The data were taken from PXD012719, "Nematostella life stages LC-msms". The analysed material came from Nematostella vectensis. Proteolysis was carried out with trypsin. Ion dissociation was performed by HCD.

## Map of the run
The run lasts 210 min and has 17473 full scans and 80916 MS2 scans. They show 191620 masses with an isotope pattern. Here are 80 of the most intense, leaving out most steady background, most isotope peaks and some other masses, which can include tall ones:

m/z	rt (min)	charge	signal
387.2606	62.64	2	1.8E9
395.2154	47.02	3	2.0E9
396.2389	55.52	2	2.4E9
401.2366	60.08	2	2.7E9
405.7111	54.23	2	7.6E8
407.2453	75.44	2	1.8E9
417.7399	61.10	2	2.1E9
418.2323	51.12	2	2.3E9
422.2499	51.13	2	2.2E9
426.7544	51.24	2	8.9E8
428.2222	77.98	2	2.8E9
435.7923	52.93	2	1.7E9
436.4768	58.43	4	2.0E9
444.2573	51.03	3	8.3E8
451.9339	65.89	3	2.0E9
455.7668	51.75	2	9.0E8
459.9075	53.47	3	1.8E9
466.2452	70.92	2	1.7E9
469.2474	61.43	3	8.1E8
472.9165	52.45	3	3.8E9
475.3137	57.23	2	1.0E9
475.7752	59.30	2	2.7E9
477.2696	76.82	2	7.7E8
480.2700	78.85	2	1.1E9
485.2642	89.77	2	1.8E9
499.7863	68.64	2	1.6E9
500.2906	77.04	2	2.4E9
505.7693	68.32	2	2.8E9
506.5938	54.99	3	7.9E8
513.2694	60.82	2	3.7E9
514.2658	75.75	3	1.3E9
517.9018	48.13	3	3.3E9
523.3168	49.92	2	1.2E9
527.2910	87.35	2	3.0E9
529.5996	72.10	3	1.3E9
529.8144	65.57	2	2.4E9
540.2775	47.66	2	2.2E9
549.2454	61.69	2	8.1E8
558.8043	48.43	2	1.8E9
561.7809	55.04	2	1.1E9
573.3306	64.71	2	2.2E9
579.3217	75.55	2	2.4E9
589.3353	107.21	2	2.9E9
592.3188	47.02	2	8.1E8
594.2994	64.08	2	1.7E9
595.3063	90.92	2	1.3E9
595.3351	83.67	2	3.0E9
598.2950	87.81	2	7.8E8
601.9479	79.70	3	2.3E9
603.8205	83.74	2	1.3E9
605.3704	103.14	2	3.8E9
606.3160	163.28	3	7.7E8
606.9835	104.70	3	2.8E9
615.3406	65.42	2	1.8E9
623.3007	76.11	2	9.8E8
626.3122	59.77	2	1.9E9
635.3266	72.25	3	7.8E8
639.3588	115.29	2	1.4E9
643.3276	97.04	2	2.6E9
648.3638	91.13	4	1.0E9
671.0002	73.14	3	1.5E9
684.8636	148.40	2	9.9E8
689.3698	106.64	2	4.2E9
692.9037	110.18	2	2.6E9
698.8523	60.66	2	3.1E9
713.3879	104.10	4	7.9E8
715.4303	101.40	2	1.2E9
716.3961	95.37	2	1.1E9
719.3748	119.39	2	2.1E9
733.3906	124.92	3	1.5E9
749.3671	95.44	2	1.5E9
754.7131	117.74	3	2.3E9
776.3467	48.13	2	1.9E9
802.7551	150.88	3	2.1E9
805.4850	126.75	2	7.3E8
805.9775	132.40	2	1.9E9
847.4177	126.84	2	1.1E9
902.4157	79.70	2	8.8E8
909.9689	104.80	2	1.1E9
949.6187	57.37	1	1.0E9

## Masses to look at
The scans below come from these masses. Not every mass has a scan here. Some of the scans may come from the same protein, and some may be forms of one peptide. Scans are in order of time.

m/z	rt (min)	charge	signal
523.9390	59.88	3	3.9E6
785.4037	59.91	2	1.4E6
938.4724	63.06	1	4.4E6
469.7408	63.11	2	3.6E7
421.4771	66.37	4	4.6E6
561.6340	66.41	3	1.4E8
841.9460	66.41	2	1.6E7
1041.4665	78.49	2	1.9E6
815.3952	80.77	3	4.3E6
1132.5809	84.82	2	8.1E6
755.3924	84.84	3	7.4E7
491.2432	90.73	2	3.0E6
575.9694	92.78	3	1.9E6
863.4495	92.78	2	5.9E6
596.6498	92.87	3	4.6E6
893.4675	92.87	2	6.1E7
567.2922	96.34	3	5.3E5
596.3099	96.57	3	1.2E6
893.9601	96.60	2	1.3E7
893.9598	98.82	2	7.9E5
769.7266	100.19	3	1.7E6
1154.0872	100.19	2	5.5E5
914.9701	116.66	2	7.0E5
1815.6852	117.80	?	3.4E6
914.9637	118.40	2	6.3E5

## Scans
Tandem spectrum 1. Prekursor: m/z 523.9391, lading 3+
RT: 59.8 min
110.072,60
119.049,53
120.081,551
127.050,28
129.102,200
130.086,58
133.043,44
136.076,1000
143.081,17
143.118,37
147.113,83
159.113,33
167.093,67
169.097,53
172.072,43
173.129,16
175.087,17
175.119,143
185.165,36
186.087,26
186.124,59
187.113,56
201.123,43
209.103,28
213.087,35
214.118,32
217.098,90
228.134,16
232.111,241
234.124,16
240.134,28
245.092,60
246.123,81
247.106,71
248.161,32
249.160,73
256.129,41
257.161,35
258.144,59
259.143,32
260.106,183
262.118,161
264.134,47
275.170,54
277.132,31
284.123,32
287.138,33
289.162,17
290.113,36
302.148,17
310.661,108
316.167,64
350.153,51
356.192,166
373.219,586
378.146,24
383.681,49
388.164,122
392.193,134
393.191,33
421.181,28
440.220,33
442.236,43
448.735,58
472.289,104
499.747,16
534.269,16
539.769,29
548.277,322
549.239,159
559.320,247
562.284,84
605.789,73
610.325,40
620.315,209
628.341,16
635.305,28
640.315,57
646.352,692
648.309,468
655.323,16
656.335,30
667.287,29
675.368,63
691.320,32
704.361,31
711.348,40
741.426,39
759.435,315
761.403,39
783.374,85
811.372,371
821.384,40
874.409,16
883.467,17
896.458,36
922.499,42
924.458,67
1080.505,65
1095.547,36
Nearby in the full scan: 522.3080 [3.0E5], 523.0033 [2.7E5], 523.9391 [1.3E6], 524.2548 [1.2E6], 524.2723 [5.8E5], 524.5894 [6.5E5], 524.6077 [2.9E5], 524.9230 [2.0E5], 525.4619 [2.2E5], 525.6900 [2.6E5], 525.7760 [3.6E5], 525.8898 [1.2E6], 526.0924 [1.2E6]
Best match: YRDNVYLSSVPTR, very strong
Protein: 3-keto-disaccharide hydrolase domain-containing protein (NEMVEDRAFT_v1g246689, A7SQ30)
Fragment assignments: immonium Y = 136.076, internal LS-CO = 173.129, y1 = 175.119, internal NV-CO = 186.124, y3^2 = 187.113, internal LS = 201.123, internal NV = 214.118, y4-NH3^2 = 228.134, y2-NH3 = 259.143, y3-NH3 = 356.192, y3 = 373.219, y4 = 472.289, b4 = 549.239, y5 = 559.320, a5 = 620.315, y6-H2O = 628.341, y6 = 646.352, b5 = 648.309, y7-H2O = 741.426, y7 = 759.435, a6 = 783.374, b6 = 811.372, a7 = 896.458, y8 = 922.499, b7 = 924.458, b9-H2O = 1080.505

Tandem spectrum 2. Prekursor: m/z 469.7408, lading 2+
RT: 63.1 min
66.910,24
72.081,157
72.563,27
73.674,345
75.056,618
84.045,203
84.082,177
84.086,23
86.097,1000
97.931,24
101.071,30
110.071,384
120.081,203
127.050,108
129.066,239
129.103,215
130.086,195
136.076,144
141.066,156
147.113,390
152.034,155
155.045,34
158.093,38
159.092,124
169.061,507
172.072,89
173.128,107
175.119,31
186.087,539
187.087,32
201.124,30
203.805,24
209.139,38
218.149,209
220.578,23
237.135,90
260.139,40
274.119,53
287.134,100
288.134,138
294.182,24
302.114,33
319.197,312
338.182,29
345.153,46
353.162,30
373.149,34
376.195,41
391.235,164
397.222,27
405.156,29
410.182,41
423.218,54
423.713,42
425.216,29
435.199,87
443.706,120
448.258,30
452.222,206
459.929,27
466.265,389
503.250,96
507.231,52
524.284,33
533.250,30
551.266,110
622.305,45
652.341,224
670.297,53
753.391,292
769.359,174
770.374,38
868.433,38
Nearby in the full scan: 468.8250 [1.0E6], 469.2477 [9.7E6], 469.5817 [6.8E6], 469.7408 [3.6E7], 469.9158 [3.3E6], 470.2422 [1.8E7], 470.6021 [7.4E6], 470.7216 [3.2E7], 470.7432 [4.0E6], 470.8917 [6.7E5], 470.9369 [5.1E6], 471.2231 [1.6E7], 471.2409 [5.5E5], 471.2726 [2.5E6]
Best match: GQTWFTAK, very strong
Protein: 3-keto-disaccharide hydrolase domain-containing protein (NEMVEDRAFT_v1g246689, A7SQ30)
Fragment assignments: immonium Q-NH3 = 84.045, immonium K-NH3 = 84.082, immonium Q = 101.071, immonium F = 120.081, y1-H2O = 129.103, y1-NH3 = 130.086, y1 = 147.113, a2 = 158.093, immonium W = 159.092, b2-NH3 = 169.061, b2 = 186.087, y2-NH3 = 201.124, y2 = 218.149, b3 = 287.134, y3 = 319.197, internal TWF = 435.199, y4-H2O = 448.258, y4 = 466.265, y5 = 652.341, y6 = 753.391

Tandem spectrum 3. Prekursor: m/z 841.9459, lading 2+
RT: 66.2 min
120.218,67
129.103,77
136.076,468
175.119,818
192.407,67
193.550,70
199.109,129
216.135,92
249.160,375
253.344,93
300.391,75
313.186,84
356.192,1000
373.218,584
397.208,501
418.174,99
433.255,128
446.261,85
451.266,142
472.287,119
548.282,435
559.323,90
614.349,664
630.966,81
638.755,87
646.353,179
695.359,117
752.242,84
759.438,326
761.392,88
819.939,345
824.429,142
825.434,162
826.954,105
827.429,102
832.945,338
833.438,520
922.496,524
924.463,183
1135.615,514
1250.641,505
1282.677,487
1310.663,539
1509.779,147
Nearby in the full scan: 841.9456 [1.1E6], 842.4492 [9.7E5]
Against scan 1, this peptide measures about 113.08 Da heavier. The peaks in common include that scan's y1, y3, y4, y5, y6, y7 and y8. Shifted by that mass: scan 1's b5 to 761.392 (b6 here), b6 to 924.463 (b7 here).
Best match: IYRDNVYLSSVPTR, very strong
Protein: 3-keto-disaccharide hydrolase domain-containing protein (NEMVEDRAFT_v1g246689, A7SQ30)
Fragment assignments: immonium Y = 136.076, y1 = 175.119, internal PT = 199.109, a2 = 249.160, y3-NH3 = 356.192, y3 = 373.218, b3 = 433.255, y4 = 472.287, b4 = 548.282, y5 = 559.323, y6 = 646.353, b12-H2O^2 = 695.359, y7 = 759.438, b6 = 761.392, precursor-H2O^2 = 832.945, precursor-NH3^2 = 833.438, y8 = 922.496, b7 = 924.463, y10 = 1135.615, y11 = 1250.641, a11 = 1282.677, b11 = 1310.663

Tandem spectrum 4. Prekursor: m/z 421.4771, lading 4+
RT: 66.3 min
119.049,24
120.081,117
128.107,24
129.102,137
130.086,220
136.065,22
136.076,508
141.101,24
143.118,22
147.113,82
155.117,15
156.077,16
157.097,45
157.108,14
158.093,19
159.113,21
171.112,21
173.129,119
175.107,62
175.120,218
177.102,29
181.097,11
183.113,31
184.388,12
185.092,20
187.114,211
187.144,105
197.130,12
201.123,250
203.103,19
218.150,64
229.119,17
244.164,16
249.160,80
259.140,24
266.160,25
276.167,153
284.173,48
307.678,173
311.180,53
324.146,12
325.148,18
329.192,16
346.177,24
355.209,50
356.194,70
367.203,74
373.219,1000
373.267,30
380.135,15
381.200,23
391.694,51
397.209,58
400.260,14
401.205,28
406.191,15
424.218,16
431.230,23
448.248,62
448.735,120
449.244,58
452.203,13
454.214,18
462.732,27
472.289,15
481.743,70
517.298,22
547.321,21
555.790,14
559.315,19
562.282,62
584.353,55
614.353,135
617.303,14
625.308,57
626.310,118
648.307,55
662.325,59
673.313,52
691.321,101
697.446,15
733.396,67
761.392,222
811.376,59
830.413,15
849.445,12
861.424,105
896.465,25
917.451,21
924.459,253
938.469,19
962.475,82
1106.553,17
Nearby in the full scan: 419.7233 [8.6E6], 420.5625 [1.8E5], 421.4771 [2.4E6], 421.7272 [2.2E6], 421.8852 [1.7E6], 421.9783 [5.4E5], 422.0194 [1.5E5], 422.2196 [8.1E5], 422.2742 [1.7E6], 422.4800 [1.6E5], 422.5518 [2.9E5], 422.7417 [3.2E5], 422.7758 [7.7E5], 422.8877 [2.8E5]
Same neutral mass as scan 3, in a different charge state and at about the same time. Recurring here: scan 3's b6, b7, y1, y3, y4 and y5.
Best match: IYRDNVYLSSVPTR, very strong
Protein: 3-keto-disaccharide hydrolase domain-containing protein (NEMVEDRAFT_v1g246689, A7SQ30)
Fragment assignments: immonium Y = 136.076, y1-H2O = 157.108, y1-NH3 = 158.093, internal LS-CO = 173.129, y1 = 175.120, internal LS-H2O = 183.113, y3^2 = 187.114, internal VP = 197.130, internal LS = 201.123, a2 = 249.160, b2-H2O = 259.140, y2 = 276.167, y3-H2O = 355.209, y3-NH3 = 356.194, y3 = 373.219, b6^2 = 381.200, b7-NH3^2 = 454.214, b7^2 = 462.732, y4 = 472.289, y5 = 559.315, y11-NH3^2 = 617.303, b5 = 662.325, a6 = 733.396, b6 = 761.392, a7 = 896.465, b7 = 924.459, b9-H2O = 1106.553

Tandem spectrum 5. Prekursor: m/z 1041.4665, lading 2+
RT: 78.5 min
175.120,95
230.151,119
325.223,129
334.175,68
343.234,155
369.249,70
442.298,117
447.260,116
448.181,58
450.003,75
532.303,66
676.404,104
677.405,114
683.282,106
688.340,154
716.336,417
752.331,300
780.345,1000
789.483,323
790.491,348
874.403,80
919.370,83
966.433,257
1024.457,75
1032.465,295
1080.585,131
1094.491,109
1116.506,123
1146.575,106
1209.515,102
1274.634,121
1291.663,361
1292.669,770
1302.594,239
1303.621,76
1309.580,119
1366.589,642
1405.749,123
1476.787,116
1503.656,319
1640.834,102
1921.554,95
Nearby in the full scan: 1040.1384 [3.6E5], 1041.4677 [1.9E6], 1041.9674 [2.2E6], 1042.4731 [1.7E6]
Best match: GSGYTLHGTNGAWPGSGFC[+57.0215]R, strong
Protein: 3-keto-disaccharide hydrolase domain-containing protein (NEMVEDRAFT_v1g246689, A7SQ30)
Fragment assignments: y1 = 175.120, b5-H2O = 448.181, y6 = 683.282, a7 = 688.340, b7 = 716.336, y14^2 = 752.331, y7 = 780.345, b9 = 874.403, y8 = 966.433, precursor-H2O^2 = 1032.465, y10 = 1094.491, b12 = 1116.506, b13 = 1302.594, y12 = 1309.580, y13 = 1366.589, y14 = 1503.656

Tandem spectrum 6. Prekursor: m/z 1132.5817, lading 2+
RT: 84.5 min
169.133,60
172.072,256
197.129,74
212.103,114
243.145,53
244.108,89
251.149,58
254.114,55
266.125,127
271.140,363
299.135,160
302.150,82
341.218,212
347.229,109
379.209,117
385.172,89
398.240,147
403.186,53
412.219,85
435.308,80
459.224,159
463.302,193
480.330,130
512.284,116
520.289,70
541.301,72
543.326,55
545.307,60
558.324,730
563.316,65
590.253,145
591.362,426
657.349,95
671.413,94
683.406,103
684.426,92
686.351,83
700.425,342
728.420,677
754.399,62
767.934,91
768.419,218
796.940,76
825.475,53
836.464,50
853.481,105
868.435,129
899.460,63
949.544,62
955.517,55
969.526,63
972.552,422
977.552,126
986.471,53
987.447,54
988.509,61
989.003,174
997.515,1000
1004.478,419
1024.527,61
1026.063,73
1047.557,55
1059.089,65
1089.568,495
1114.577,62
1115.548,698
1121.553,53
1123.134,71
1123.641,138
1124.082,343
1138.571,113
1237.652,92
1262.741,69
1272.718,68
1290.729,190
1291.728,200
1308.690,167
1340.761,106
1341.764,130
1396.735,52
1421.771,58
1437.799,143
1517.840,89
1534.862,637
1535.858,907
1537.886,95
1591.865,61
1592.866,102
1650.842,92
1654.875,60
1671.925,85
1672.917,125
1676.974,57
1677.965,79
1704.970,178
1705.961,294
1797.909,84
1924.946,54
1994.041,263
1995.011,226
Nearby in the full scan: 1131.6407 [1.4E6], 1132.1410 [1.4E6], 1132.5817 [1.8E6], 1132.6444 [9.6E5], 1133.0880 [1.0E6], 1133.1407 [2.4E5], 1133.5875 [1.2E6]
Best match: NGVPVFDNLAVNRPC[+57.0215]VNGPPK, very strong
Protein: 3-keto-disaccharide hydrolase domain-containing protein (NEMVEDRAFT_v1g246689, A7SQ30)
Fragment assignments: b2 = 172.072, a3 = 243.145, b3-NH3 = 254.114, b3 = 271.140, y3 = 341.218, y4 = 398.240, internal PVFD = 459.224, y5 = 512.284, internal PVFDNL = 686.351, y14^2 = 768.419, y8 = 868.435, y16^2 = 899.460, y18-H2O^2 = 988.509, y18-NH3^2 = 989.003, y18^2 = 997.515, y9 = 1024.527, y10-NH3 = 1121.553, precursor-NH3^2 = 1124.082, y10 = 1138.571, y11 = 1237.652, y12 = 1308.690, b13 = 1396.735, y13 = 1421.771, y15 = 1650.842, y16 = 1797.909, y18 = 1994.041

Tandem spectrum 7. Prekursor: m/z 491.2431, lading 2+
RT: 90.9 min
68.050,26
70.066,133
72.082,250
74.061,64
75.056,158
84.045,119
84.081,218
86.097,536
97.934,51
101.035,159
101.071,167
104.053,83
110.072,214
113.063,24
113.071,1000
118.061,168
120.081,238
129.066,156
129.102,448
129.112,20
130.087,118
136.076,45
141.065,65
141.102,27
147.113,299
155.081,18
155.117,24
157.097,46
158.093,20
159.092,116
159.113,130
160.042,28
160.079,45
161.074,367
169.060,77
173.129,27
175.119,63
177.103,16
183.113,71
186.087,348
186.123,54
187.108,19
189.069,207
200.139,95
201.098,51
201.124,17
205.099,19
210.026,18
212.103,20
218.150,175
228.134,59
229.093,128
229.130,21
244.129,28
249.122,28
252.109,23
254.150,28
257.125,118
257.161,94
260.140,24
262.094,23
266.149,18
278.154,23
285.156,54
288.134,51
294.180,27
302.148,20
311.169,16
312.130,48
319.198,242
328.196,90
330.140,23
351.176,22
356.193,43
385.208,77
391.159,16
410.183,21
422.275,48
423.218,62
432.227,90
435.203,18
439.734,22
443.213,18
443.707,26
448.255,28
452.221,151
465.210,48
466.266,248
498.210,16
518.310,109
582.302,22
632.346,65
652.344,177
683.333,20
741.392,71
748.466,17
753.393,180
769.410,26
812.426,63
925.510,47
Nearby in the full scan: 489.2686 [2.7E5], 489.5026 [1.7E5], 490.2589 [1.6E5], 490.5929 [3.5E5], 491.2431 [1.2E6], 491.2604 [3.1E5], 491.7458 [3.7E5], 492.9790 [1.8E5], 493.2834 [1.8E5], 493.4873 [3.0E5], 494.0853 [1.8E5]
Compared with scan 2, this peptide measures about 43.00 Da heavier. Recurring here: scan 2's y1, y2, y3, y4, y5 and y6. Moved by the same mass: scan 2's b2 to 229.093, b3 to 330.140.
Best match: [+43.0058]-GQTWFTAK, strong
Protein: 3-keto-disaccharide hydrolase domain-containing protein (NEMVEDRAFT_v1g246689, A7SQ30)
Fragment assignments: immonium T = 74.061, immonium Q-NH3 = 84.045, immonium K-NH3 = 84.081, b1 = 101.035, immonium Q = 101.071, immonium F = 120.081, y1-H2O = 129.102, y1-NH3 = 130.087, y1 = 147.113, immonium W = 159.092, y2-H2O = 200.139, a2 = 201.098, y2-NH3 = 201.124, y2 = 218.150, b2 = 229.093, a3 = 302.148, b3-H2O = 312.130, y3 = 319.198, b3 = 330.140, y7-H2O^2 = 432.227, internal TWF = 435.203, y4-H2O = 448.255, y4 = 466.266, b4-H2O = 498.210, y5 = 652.344, y6 = 753.393

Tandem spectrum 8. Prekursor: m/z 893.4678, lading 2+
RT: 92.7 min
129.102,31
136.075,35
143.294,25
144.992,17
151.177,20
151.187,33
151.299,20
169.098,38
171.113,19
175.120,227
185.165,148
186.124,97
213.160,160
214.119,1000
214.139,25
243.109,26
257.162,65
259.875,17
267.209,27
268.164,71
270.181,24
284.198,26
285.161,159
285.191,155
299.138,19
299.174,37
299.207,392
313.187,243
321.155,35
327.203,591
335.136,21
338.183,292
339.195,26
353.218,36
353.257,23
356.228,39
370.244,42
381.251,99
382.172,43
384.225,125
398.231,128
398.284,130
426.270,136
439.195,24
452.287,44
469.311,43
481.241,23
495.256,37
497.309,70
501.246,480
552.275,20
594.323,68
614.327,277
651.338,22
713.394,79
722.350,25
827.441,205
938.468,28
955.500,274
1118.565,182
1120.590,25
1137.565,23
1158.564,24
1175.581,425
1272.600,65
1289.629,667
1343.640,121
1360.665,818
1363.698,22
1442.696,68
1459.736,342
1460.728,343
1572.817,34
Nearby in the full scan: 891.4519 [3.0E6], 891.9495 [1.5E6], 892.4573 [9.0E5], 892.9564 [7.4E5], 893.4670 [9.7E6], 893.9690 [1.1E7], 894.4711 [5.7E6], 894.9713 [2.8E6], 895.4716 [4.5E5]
Best match: GGVIVANGYQNVIYYR, very strong
Protein: 3-keto-disaccharide hydrolase domain-containing protein (NEMVEDRAFT_v1g246689, A7SQ30)
Fragment assignments: immonium Y = 136.075, internal VA = 171.113, y1 = 175.120, internal VI-CO = 185.165, a3 = 186.124, internal VI = 213.160, b3 = 214.119, internal QN = 243.109, internal GVI = 270.181, internal IVA = 284.198, a4 = 299.207, y2-NH3 = 321.155, b4 = 327.203, internal NGY = 335.136, y2 = 338.183, b5 = 426.270, a6 = 469.311, b6 = 497.309, y3 = 501.246, b7-NH3 = 594.323, y4 = 614.327, y5 = 713.394, y6 = 827.441, y7-NH3 = 938.468, y7 = 955.500, y8 = 1118.565, y9-NH3 = 1158.564, y9 = 1175.581, y10-NH3 = 1272.600, y10 = 1289.629, y11-NH3 = 1343.640, y11 = 1360.665, y12-NH3 = 1442.696, y12 = 1459.736, y12 iso1 = 1460.728, y13 = 1572.817

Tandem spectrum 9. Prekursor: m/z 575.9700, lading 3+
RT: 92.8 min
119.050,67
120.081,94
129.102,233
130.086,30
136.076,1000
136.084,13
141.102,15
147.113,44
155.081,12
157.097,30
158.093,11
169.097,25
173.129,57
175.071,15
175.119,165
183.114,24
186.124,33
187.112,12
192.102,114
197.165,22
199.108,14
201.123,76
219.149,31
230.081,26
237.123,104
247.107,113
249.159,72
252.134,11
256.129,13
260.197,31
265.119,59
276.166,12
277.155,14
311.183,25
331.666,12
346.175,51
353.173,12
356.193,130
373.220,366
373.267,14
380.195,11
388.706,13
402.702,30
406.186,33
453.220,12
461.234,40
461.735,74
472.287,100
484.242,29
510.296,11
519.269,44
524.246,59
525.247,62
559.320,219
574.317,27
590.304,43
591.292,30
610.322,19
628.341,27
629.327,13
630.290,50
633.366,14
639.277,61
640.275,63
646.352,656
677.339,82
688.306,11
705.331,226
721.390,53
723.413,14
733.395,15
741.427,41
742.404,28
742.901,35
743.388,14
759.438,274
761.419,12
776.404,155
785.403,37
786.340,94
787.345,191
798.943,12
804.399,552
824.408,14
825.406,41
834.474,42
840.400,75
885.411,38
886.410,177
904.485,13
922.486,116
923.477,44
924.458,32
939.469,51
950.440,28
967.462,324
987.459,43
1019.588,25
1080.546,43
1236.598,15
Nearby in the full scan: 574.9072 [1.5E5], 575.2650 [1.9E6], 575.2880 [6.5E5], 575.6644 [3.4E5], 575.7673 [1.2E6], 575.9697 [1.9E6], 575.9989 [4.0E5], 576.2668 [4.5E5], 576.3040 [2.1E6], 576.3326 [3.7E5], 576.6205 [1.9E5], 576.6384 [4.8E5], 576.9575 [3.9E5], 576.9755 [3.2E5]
Relative to scan 4, the neutral mass is about 43.01 Da heavier. Recurring here: scan 4's y1, y2, y3, y3^2, y4 and y5. Shifted by that mass, divided by the ion's charge: scan 4's b5 to 705.331, b6 to 804.399, b6^2 to 402.702, b7 to 967.462.
Best match: [+43.0058]-IYRDNVYLSSVPTR, strong
Protein: 3-keto-disaccharide hydrolase domain-containing protein (NEMVEDRAFT_v1g246689, A7SQ30)
Fragment assignments: a1 = 129.102, immonium Y = 136.076, b1 = 157.097, y1-NH3 = 158.093, internal LS-CO = 173.129, internal SS = 175.071, y1 = 175.119, internal LS-H2O = 183.114, y3^2 = 187.112, internal PT = 199.108, internal LS = 201.123, internal YL-CO = 249.159, y2 = 276.166, internal YL = 277.155, b5^2 = 353.173, y3-NH3 = 356.193, y3 = 373.220, b6^2 = 402.702, y4 = 472.287, y5 = 559.320, b4 = 591.292, y6-H2O = 628.341, y6-NH3 = 629.327, y6 = 646.352, b11^2 = 677.339, b5-NH3 = 688.306, b5 = 705.331, y7-H2O = 741.427, y7-NH3 = 742.404, y7 = 759.438, a6 = 776.404, y13^2 = 785.403, b6 = 804.399, y8-H2O = 904.485, a7 = 939.469, b7-NH3 = 950.440, b7 = 967.462, b8 = 1080.546, b10-H2O = 1236.598

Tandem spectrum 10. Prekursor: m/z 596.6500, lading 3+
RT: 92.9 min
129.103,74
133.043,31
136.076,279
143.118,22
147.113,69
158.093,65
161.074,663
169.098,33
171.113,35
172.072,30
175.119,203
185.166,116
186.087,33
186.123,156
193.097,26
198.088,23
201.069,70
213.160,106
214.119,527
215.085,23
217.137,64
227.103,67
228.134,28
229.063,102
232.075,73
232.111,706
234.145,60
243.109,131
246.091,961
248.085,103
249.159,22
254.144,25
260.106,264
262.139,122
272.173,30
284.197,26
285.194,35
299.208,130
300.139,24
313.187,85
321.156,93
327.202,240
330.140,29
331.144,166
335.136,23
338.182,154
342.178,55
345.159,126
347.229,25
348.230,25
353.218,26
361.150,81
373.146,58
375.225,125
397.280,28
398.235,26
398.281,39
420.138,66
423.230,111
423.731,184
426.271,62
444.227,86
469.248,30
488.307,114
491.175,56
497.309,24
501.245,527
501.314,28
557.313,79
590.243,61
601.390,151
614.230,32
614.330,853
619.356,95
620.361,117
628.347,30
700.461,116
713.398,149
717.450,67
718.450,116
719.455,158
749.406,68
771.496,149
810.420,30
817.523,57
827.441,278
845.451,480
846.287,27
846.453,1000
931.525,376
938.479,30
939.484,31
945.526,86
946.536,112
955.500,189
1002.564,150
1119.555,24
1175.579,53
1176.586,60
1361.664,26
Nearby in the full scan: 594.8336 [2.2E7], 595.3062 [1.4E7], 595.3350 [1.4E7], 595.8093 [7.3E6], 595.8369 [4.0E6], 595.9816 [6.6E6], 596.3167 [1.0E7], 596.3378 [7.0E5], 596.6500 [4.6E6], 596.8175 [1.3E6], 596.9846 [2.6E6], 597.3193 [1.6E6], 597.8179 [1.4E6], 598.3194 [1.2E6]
Best match: GGVIVANGYQNVIYYR isolated at M+2, strong; GGVIVAN[+0.9840]GYQNVIYYR isolated at M+1, very weak
Protein: 3-keto-disaccharide hydrolase domain-containing protein (NEMVEDRAFT_v1g246689, A7SQ30)
Fragment assignments (top candidate): immonium Y = 136.076, y1-NH3 = 158.093, y1 = 175.119, a3 = 186.123, b3 = 214.119, internal ANG = 243.109, internal IVA = 284.197, a4 = 299.208, y2-NH3 = 321.156, b4 = 327.202, internal NGY = 335.136, y2 = 338.182, internal QNV = 342.178, b5 = 426.271, b6 = 497.309, y3 = 501.245, y4 = 614.330, y5 = 713.398, y6-NH3 = 810.420, y6 = 827.441, y7-NH3 = 938.479, y7-NH3 iso1 = 939.484, y7 = 955.500, y9 = 1175.579, y9 iso1 = 1176.586

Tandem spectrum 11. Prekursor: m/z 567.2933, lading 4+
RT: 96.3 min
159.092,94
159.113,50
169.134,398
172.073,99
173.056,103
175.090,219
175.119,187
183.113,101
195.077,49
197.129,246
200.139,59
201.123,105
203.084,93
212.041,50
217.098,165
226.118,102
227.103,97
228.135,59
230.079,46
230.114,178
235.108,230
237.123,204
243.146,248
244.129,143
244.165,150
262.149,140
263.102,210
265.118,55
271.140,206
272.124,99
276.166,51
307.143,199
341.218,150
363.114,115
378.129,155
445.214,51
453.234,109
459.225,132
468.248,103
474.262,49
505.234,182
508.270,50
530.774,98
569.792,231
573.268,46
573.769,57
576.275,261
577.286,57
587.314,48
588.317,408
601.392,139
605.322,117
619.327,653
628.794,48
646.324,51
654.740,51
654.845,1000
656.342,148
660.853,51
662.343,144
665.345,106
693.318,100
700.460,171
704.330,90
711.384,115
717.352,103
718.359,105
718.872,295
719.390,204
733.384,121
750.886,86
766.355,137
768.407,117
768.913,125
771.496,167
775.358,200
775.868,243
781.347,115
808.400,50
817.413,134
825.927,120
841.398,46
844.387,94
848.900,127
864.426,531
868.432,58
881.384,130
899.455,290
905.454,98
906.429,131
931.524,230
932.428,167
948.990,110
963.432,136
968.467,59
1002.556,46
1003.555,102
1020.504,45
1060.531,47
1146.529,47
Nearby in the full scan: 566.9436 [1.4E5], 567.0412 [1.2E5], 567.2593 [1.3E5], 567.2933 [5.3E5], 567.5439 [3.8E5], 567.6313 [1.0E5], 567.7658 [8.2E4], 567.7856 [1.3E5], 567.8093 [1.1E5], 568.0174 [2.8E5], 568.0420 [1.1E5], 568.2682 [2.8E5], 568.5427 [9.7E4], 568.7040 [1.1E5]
Best match: N[+0.9840]GVPVFDNLAVNRPC[+57.0215]VNGPPK isolated at M+1, strong
Protein: 3-keto-disaccharide hydrolase domain-containing protein (NEMVEDRAFT_v1g246689, A7SQ30)
Fragment assignments: b2 = 173.056, a3 = 244.129, y2 = 244.165, internal VNG = 271.140, b3 = 272.124, y3 = 341.218, internal PVFD = 459.225, b5 = 468.248, y10^2 = 569.792, internal PVFDN = 573.268, y11^2 = 619.327, y12^2 = 654.845, y18^3 = 665.345, y13^2 = 711.384, y14^2 = 768.407, y14^2 iso1 = 768.913, y15-NH3^2 = 817.413, y15^2 = 825.927, b8 = 844.387, y8 = 868.432, y16^2 = 899.455, y17^2 = 948.990

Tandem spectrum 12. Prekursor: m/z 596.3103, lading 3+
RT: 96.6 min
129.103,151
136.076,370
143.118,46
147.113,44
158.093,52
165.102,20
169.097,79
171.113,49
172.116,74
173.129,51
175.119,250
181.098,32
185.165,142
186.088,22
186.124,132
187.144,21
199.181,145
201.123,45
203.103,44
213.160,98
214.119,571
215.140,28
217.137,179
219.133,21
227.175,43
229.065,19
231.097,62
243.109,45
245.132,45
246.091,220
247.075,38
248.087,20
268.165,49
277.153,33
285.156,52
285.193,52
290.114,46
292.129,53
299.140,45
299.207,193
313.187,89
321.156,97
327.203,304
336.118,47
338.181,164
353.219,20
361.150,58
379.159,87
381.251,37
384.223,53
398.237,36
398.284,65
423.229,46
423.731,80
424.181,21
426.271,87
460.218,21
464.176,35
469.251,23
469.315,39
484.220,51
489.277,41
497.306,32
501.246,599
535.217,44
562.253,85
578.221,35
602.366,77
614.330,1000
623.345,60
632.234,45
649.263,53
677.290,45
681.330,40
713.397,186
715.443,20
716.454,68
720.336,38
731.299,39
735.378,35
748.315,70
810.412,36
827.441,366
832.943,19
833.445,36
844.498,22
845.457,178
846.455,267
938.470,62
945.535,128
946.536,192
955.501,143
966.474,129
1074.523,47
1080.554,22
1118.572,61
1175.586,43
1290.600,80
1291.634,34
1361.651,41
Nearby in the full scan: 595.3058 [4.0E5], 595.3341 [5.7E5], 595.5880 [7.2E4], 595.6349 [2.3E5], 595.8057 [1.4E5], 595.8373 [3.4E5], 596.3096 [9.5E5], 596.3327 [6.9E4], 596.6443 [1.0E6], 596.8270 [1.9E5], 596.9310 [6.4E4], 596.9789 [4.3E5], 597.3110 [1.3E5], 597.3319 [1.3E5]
Relative to scan 8, this peptide measures about 0.99 Da heavier. Shared peaks include that scan's y2, y3, y4, y5, y6, y7, y8 and y9. Shifted by that mass: scan 8's y11 to 1361.651.
Best match: GGVIVAN[+0.9840]GYQNVIYYR, very strong
Protein: 3-keto-disaccharide hydrolase domain-containing protein (NEMVEDRAFT_v1g246689, A7SQ30)
Fragment assignments: immonium Y = 136.076, internal VA-CO = 143.118, y1-NH3 = 158.093, internal VA = 171.113, y1 = 175.119, internal VI-CO = 185.165, a3 = 186.124, internal VI = 213.160, b3 = 214.119, internal QN = 243.109, internal IY = 277.153, internal YQ = 292.129, a4 = 299.207, y2-NH3 = 321.156, b4 = 327.203, internal N[+0.9840]GY = 336.118, y2 = 338.181, b5 = 426.271, internal N[+0.9840]GYQ = 464.176, a6 = 469.315, y3-NH3 = 484.220, b6 = 497.306, y3 = 501.246, y4 = 614.330, y11^2 = 681.330, y5 = 713.397, y6-NH3 = 810.412, y6 = 827.441, y7-NH3 = 938.470, y7 = 955.501, b11 = 1074.523, y8 = 1118.572, y9 = 1175.586, y11 = 1361.651

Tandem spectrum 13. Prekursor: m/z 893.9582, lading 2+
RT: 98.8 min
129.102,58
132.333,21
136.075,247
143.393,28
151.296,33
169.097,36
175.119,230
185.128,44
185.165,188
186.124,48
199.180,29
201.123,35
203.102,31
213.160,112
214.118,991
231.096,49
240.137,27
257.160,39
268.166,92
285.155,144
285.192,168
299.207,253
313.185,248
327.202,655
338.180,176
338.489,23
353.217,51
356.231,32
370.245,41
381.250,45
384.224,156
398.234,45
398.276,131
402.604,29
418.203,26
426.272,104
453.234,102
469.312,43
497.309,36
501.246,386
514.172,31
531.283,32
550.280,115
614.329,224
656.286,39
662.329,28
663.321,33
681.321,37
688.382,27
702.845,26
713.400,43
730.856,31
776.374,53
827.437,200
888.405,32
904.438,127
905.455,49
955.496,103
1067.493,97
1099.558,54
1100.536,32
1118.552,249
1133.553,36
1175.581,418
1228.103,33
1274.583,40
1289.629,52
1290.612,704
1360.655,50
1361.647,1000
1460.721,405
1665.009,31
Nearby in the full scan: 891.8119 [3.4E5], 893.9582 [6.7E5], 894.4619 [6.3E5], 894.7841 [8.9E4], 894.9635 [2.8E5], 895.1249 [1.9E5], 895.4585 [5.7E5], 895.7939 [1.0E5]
Same neutral mass as scan 12, in a different charge state, but 2 min later. Shared peaks include scan 12's y4, y5, y6, y7, y8, y9, y11 and y11^2.
Best match: GGVIVAN[+0.9840]GYQNVIYYR, very strong
Protein: 3-keto-disaccharide hydrolase domain-containing protein (NEMVEDRAFT_v1g246689, A7SQ30)
Fragment assignments: immonium Y = 136.075, y1 = 175.119, internal VI-CO = 185.165, a3 = 186.124, internal VI = 213.160, b3 = 214.118, a4 = 299.207, b4 = 327.202, y2 = 338.180, a5 = 398.276, b5 = 426.272, a6 = 469.312, b6 = 497.309, y3 = 501.246, y4 = 614.329, y11^2 = 681.321, y5 = 713.400, y12^2 = 730.856, y6 = 827.437, y7 = 955.496, y8 = 1118.552, y9 = 1175.581, y10 = 1290.612, y11 = 1361.647, y12 = 1460.721

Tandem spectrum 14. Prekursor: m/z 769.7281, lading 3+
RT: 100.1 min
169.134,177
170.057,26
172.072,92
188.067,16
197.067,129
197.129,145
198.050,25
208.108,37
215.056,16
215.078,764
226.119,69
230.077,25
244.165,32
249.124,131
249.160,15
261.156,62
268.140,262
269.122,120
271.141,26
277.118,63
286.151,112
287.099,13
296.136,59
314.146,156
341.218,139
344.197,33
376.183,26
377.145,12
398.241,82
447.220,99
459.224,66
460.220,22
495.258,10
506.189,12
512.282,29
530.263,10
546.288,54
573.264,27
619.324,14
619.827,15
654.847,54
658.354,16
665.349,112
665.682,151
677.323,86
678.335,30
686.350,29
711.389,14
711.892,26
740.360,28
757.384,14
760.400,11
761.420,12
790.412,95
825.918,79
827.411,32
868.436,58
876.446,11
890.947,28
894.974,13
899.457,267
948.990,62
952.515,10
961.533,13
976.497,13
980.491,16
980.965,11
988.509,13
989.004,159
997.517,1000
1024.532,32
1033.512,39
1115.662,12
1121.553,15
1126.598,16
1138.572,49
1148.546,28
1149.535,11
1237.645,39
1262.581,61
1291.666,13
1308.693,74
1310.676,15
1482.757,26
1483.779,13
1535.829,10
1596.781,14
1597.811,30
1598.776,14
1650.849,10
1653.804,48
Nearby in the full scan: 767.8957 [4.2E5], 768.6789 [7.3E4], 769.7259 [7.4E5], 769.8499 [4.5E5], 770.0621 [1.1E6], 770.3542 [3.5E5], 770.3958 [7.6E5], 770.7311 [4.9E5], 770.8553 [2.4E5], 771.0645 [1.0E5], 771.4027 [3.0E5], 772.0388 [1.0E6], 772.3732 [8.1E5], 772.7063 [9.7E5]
Against scan 6, this peptide measures about 43.01 Da heavier. The peaks in common include that scan's y8, y9, y10, y11, y12, y15, y16^2 and y18^2. Shifted by that mass: scan 6's b3 to 314.146.
Best match: [+43.0058]-NGVPVFDNLAVNRPC[+57.0215]VNGPPK, strong
Protein: 3-keto-disaccharide hydrolase domain-containing protein (NEMVEDRAFT_v1g246689, A7SQ30)
Fragment assignments: internal VP-CO = 169.134, internal NG = 172.072, b2-H2O = 197.067, internal VP = 197.129, b2-NH3 = 198.050, b2 = 215.078, internal DN = 230.077, y2 = 244.165, internal NGP = 269.122, internal VNG = 271.141, a3 = 286.151, b3-H2O = 296.136, b3 = 314.146, y3 = 341.218, internal PVF = 344.197, internal FDN = 377.145, y4 = 398.241, internal PVFD = 459.224, y5-NH3 = 495.258, y5 = 512.282, internal PVFDN = 573.264, y11^2 = 619.324, y11^2 iso1 = 619.827, y12^2 = 654.847, y18^3 = 665.349, y18^3 iso1 = 665.682, internal PVFDNL = 686.350, y13^2 = 711.389, y15^2 = 825.918, y8 = 868.436, y16-NH3^2 = 890.947, y16^2 = 899.457, y17^2 = 948.990, y18-H2O^2 = 988.509, y18-NH3^2 = 989.004, y18^2 = 997.517, y9 = 1024.532, y10-NH3 = 1121.553, y10 = 1138.572, y11 = 1237.645, y12-NH3 = 1291.666, y12 = 1308.693, y15 = 1650.849

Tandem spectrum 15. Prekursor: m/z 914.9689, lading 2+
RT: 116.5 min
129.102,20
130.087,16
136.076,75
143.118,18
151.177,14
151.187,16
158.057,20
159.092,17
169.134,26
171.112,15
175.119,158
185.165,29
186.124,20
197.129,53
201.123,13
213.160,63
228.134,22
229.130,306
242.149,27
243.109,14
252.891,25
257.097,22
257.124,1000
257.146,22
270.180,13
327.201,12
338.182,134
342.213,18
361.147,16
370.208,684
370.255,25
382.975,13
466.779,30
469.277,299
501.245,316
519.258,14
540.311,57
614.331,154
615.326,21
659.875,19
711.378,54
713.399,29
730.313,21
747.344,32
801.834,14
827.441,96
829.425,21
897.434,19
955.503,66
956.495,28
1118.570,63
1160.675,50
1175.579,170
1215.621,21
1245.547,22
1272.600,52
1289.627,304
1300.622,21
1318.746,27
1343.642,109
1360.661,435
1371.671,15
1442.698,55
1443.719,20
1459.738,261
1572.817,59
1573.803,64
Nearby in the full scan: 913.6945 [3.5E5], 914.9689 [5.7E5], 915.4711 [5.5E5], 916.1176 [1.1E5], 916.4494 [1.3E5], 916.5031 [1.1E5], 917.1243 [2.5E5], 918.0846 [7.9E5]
Relative to scan 8, this peptide measures about 43.00 Da heavier. Shared peaks include scan 8's y6, y7, y8, y9, y10, y11, y12 and y13. Moved by the same mass: scan 8's b3 to 257.124, b4 to 370.208, b5 to 469.277, b6 to 540.311.
Best match: [+43.0058]-GGVIVANGYQNVIYYR, strong
Protein: 3-keto-disaccharide hydrolase domain-containing protein (NEMVEDRAFT_v1g246689, A7SQ30)
Fragment assignments: immonium Y = 136.076, internal VA-CO = 143.118, b2 = 158.057, internal VA = 171.112, y1 = 175.119, internal VI-CO = 185.165, internal VI = 213.160, a3 = 229.130, internal QN = 243.109, b3 = 257.124, internal GVI = 270.180, internal NVI = 327.201, y2 = 338.182, a4 = 342.213, b4 = 370.208, b5 = 469.277, y3 = 501.245, b6 = 540.311, y4 = 614.331, b8 = 711.378, y5 = 713.399, y6 = 827.441, y7 = 955.503, y8 = 1118.570, y9 = 1175.579, b12 = 1215.621, y10-NH3 = 1272.600, y10 = 1289.627, y11-NH3 = 1343.642, y11 = 1360.661, y12-NH3 = 1442.698, y12 = 1459.738, y13 = 1572.817

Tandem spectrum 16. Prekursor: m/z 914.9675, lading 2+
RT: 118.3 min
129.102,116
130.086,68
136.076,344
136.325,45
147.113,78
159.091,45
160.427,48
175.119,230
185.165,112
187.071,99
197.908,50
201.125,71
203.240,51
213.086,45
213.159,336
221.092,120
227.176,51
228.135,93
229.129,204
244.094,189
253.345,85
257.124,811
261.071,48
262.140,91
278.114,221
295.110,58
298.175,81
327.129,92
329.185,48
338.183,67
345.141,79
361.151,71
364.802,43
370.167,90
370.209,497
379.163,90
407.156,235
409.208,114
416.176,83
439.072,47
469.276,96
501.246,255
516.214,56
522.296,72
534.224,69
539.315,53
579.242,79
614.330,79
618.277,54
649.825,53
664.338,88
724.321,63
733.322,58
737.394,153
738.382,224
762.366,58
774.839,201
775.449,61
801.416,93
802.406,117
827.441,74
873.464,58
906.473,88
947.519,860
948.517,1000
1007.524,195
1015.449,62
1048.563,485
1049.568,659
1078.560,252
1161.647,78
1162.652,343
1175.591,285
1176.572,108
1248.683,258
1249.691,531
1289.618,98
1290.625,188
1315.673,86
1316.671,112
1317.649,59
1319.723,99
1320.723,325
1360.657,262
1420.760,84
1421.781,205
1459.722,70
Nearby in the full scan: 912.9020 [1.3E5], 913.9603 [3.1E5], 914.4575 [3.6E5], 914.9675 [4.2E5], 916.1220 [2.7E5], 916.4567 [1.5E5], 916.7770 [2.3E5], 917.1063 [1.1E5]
Same precursor as scan 15, but 2 min later. Shared peaks include that scan's y2, y3, y4, y6, y9, y10, y11 and y12.
Best match: [+43.0058]-GGVIVANGYQNVIYYR, strong
Protein: 3-keto-disaccharide hydrolase domain-containing protein (NEMVEDRAFT_v1g246689, A7SQ30)
Fragment assignments: immonium Y = 136.076, y1 = 175.119, a3 = 229.129, b3 = 257.124, y2 = 338.183, b4 = 370.209, b5 = 469.276, y3 = 501.246, y4 = 614.330, y6 = 827.441, y9 = 1175.591, y10 = 1289.618, y11 = 1360.657, y12 = 1459.722

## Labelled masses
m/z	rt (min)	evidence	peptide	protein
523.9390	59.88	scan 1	YRDNVYLSSVPTR	3-keto-disaccharide hydrolase domain-containing protein (A7SQ30)
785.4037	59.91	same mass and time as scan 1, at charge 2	YRDNVYLSSVPTR	3-keto-disaccharide hydrolase domain-containing protein (A7SQ30)
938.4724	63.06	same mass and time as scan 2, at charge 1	GQTWFTAK	3-keto-disaccharide hydrolase domain-containing protein (A7SQ30)
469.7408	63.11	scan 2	GQTWFTAK	3-keto-disaccharide hydrolase domain-containing protein (A7SQ30)
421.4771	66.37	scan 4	IYRDNVYLSSVPTR	3-keto-disaccharide hydrolase domain-containing protein (A7SQ30)
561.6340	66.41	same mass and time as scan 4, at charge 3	IYRDNVYLSSVPTR	3-keto-disaccharide hydrolase domain-containing protein (A7SQ30)
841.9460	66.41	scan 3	IYRDNVYLSSVPTR	3-keto-disaccharide hydrolase domain-containing protein (A7SQ30)
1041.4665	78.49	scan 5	GSGYTLHGTNGAWPGSGFC[+57.0215]R	3-keto-disaccharide hydrolase domain-containing protein (A7SQ30)
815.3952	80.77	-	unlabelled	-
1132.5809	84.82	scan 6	NGVPVFDNLAVNRPC[+57.0215]VNGPPK	3-keto-disaccharide hydrolase domain-containing protein (A7SQ30)
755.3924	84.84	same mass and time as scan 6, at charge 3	NGVPVFDNLAVNRPC[+57.0215]VNGPPK	3-keto-disaccharide hydrolase domain-containing protein (A7SQ30)
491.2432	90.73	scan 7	[+43.0058]-GQTWFTAK	3-keto-disaccharide hydrolase domain-containing protein (A7SQ30)
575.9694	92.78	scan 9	[+43.0058]-IYRDNVYLSSVPTR	3-keto-disaccharide hydrolase domain-containing protein (A7SQ30)
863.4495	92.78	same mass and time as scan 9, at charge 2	[+43.0058]-IYRDNVYLSSVPTR	3-keto-disaccharide hydrolase domain-containing protein (A7SQ30)
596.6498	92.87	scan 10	GGVIVANGYQNVIYYR isolated at M+2	3-keto-disaccharide hydrolase domain-containing protein (A7SQ30)
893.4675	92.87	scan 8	GGVIVANGYQNVIYYR	3-keto-disaccharide hydrolase domain-containing protein (A7SQ30)
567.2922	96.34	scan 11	N[+0.9840]GVPVFDNLAVNRPC[+57.0215]VNGPPK isolated at M+1	3-keto-disaccharide hydrolase domain-containing protein (A7SQ30)
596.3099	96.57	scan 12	GGVIVAN[+0.9840]GYQNVIYYR	3-keto-disaccharide hydrolase domain-containing protein (A7SQ30)
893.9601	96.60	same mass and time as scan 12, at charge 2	GGVIVAN[+0.9840]GYQNVIYYR	3-keto-disaccharide hydrolase domain-containing protein (A7SQ30)
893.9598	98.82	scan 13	GGVIVAN[+0.9840]GYQNVIYYR	3-keto-disaccharide hydrolase domain-containing protein (A7SQ30)
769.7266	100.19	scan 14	[+43.0058]-NGVPVFDNLAVNRPC[+57.0215]VNGPPK	3-keto-disaccharide hydrolase domain-containing protein (A7SQ30)
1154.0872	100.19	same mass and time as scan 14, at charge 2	[+43.0058]-NGVPVFDNLAVNRPC[+57.0215]VNGPPK	3-keto-disaccharide hydrolase domain-containing protein (A7SQ30)
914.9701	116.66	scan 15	[+43.0058]-GGVIVANGYQNVIYYR	3-keto-disaccharide hydrolase domain-containing protein (A7SQ30)
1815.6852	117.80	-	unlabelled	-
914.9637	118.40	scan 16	[+43.0058]-GGVIVANGYQNVIYYR	3-keto-disaccharide hydrolase domain-containing protein (A7SQ30)

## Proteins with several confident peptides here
- Scans 1, 2, 3, 4, 5, 6, 7, 8, 9, 10, 11, 12, 13, 14, 15 and 16: 6 peptides of 3-keto-disaccharide hydrolase domain-containing protein (NEMVEDRAFT_v1g246689, A7SQ30). These scans cover residues 486-514, 524-537, 544-559 and 584-603 of its 748 residues.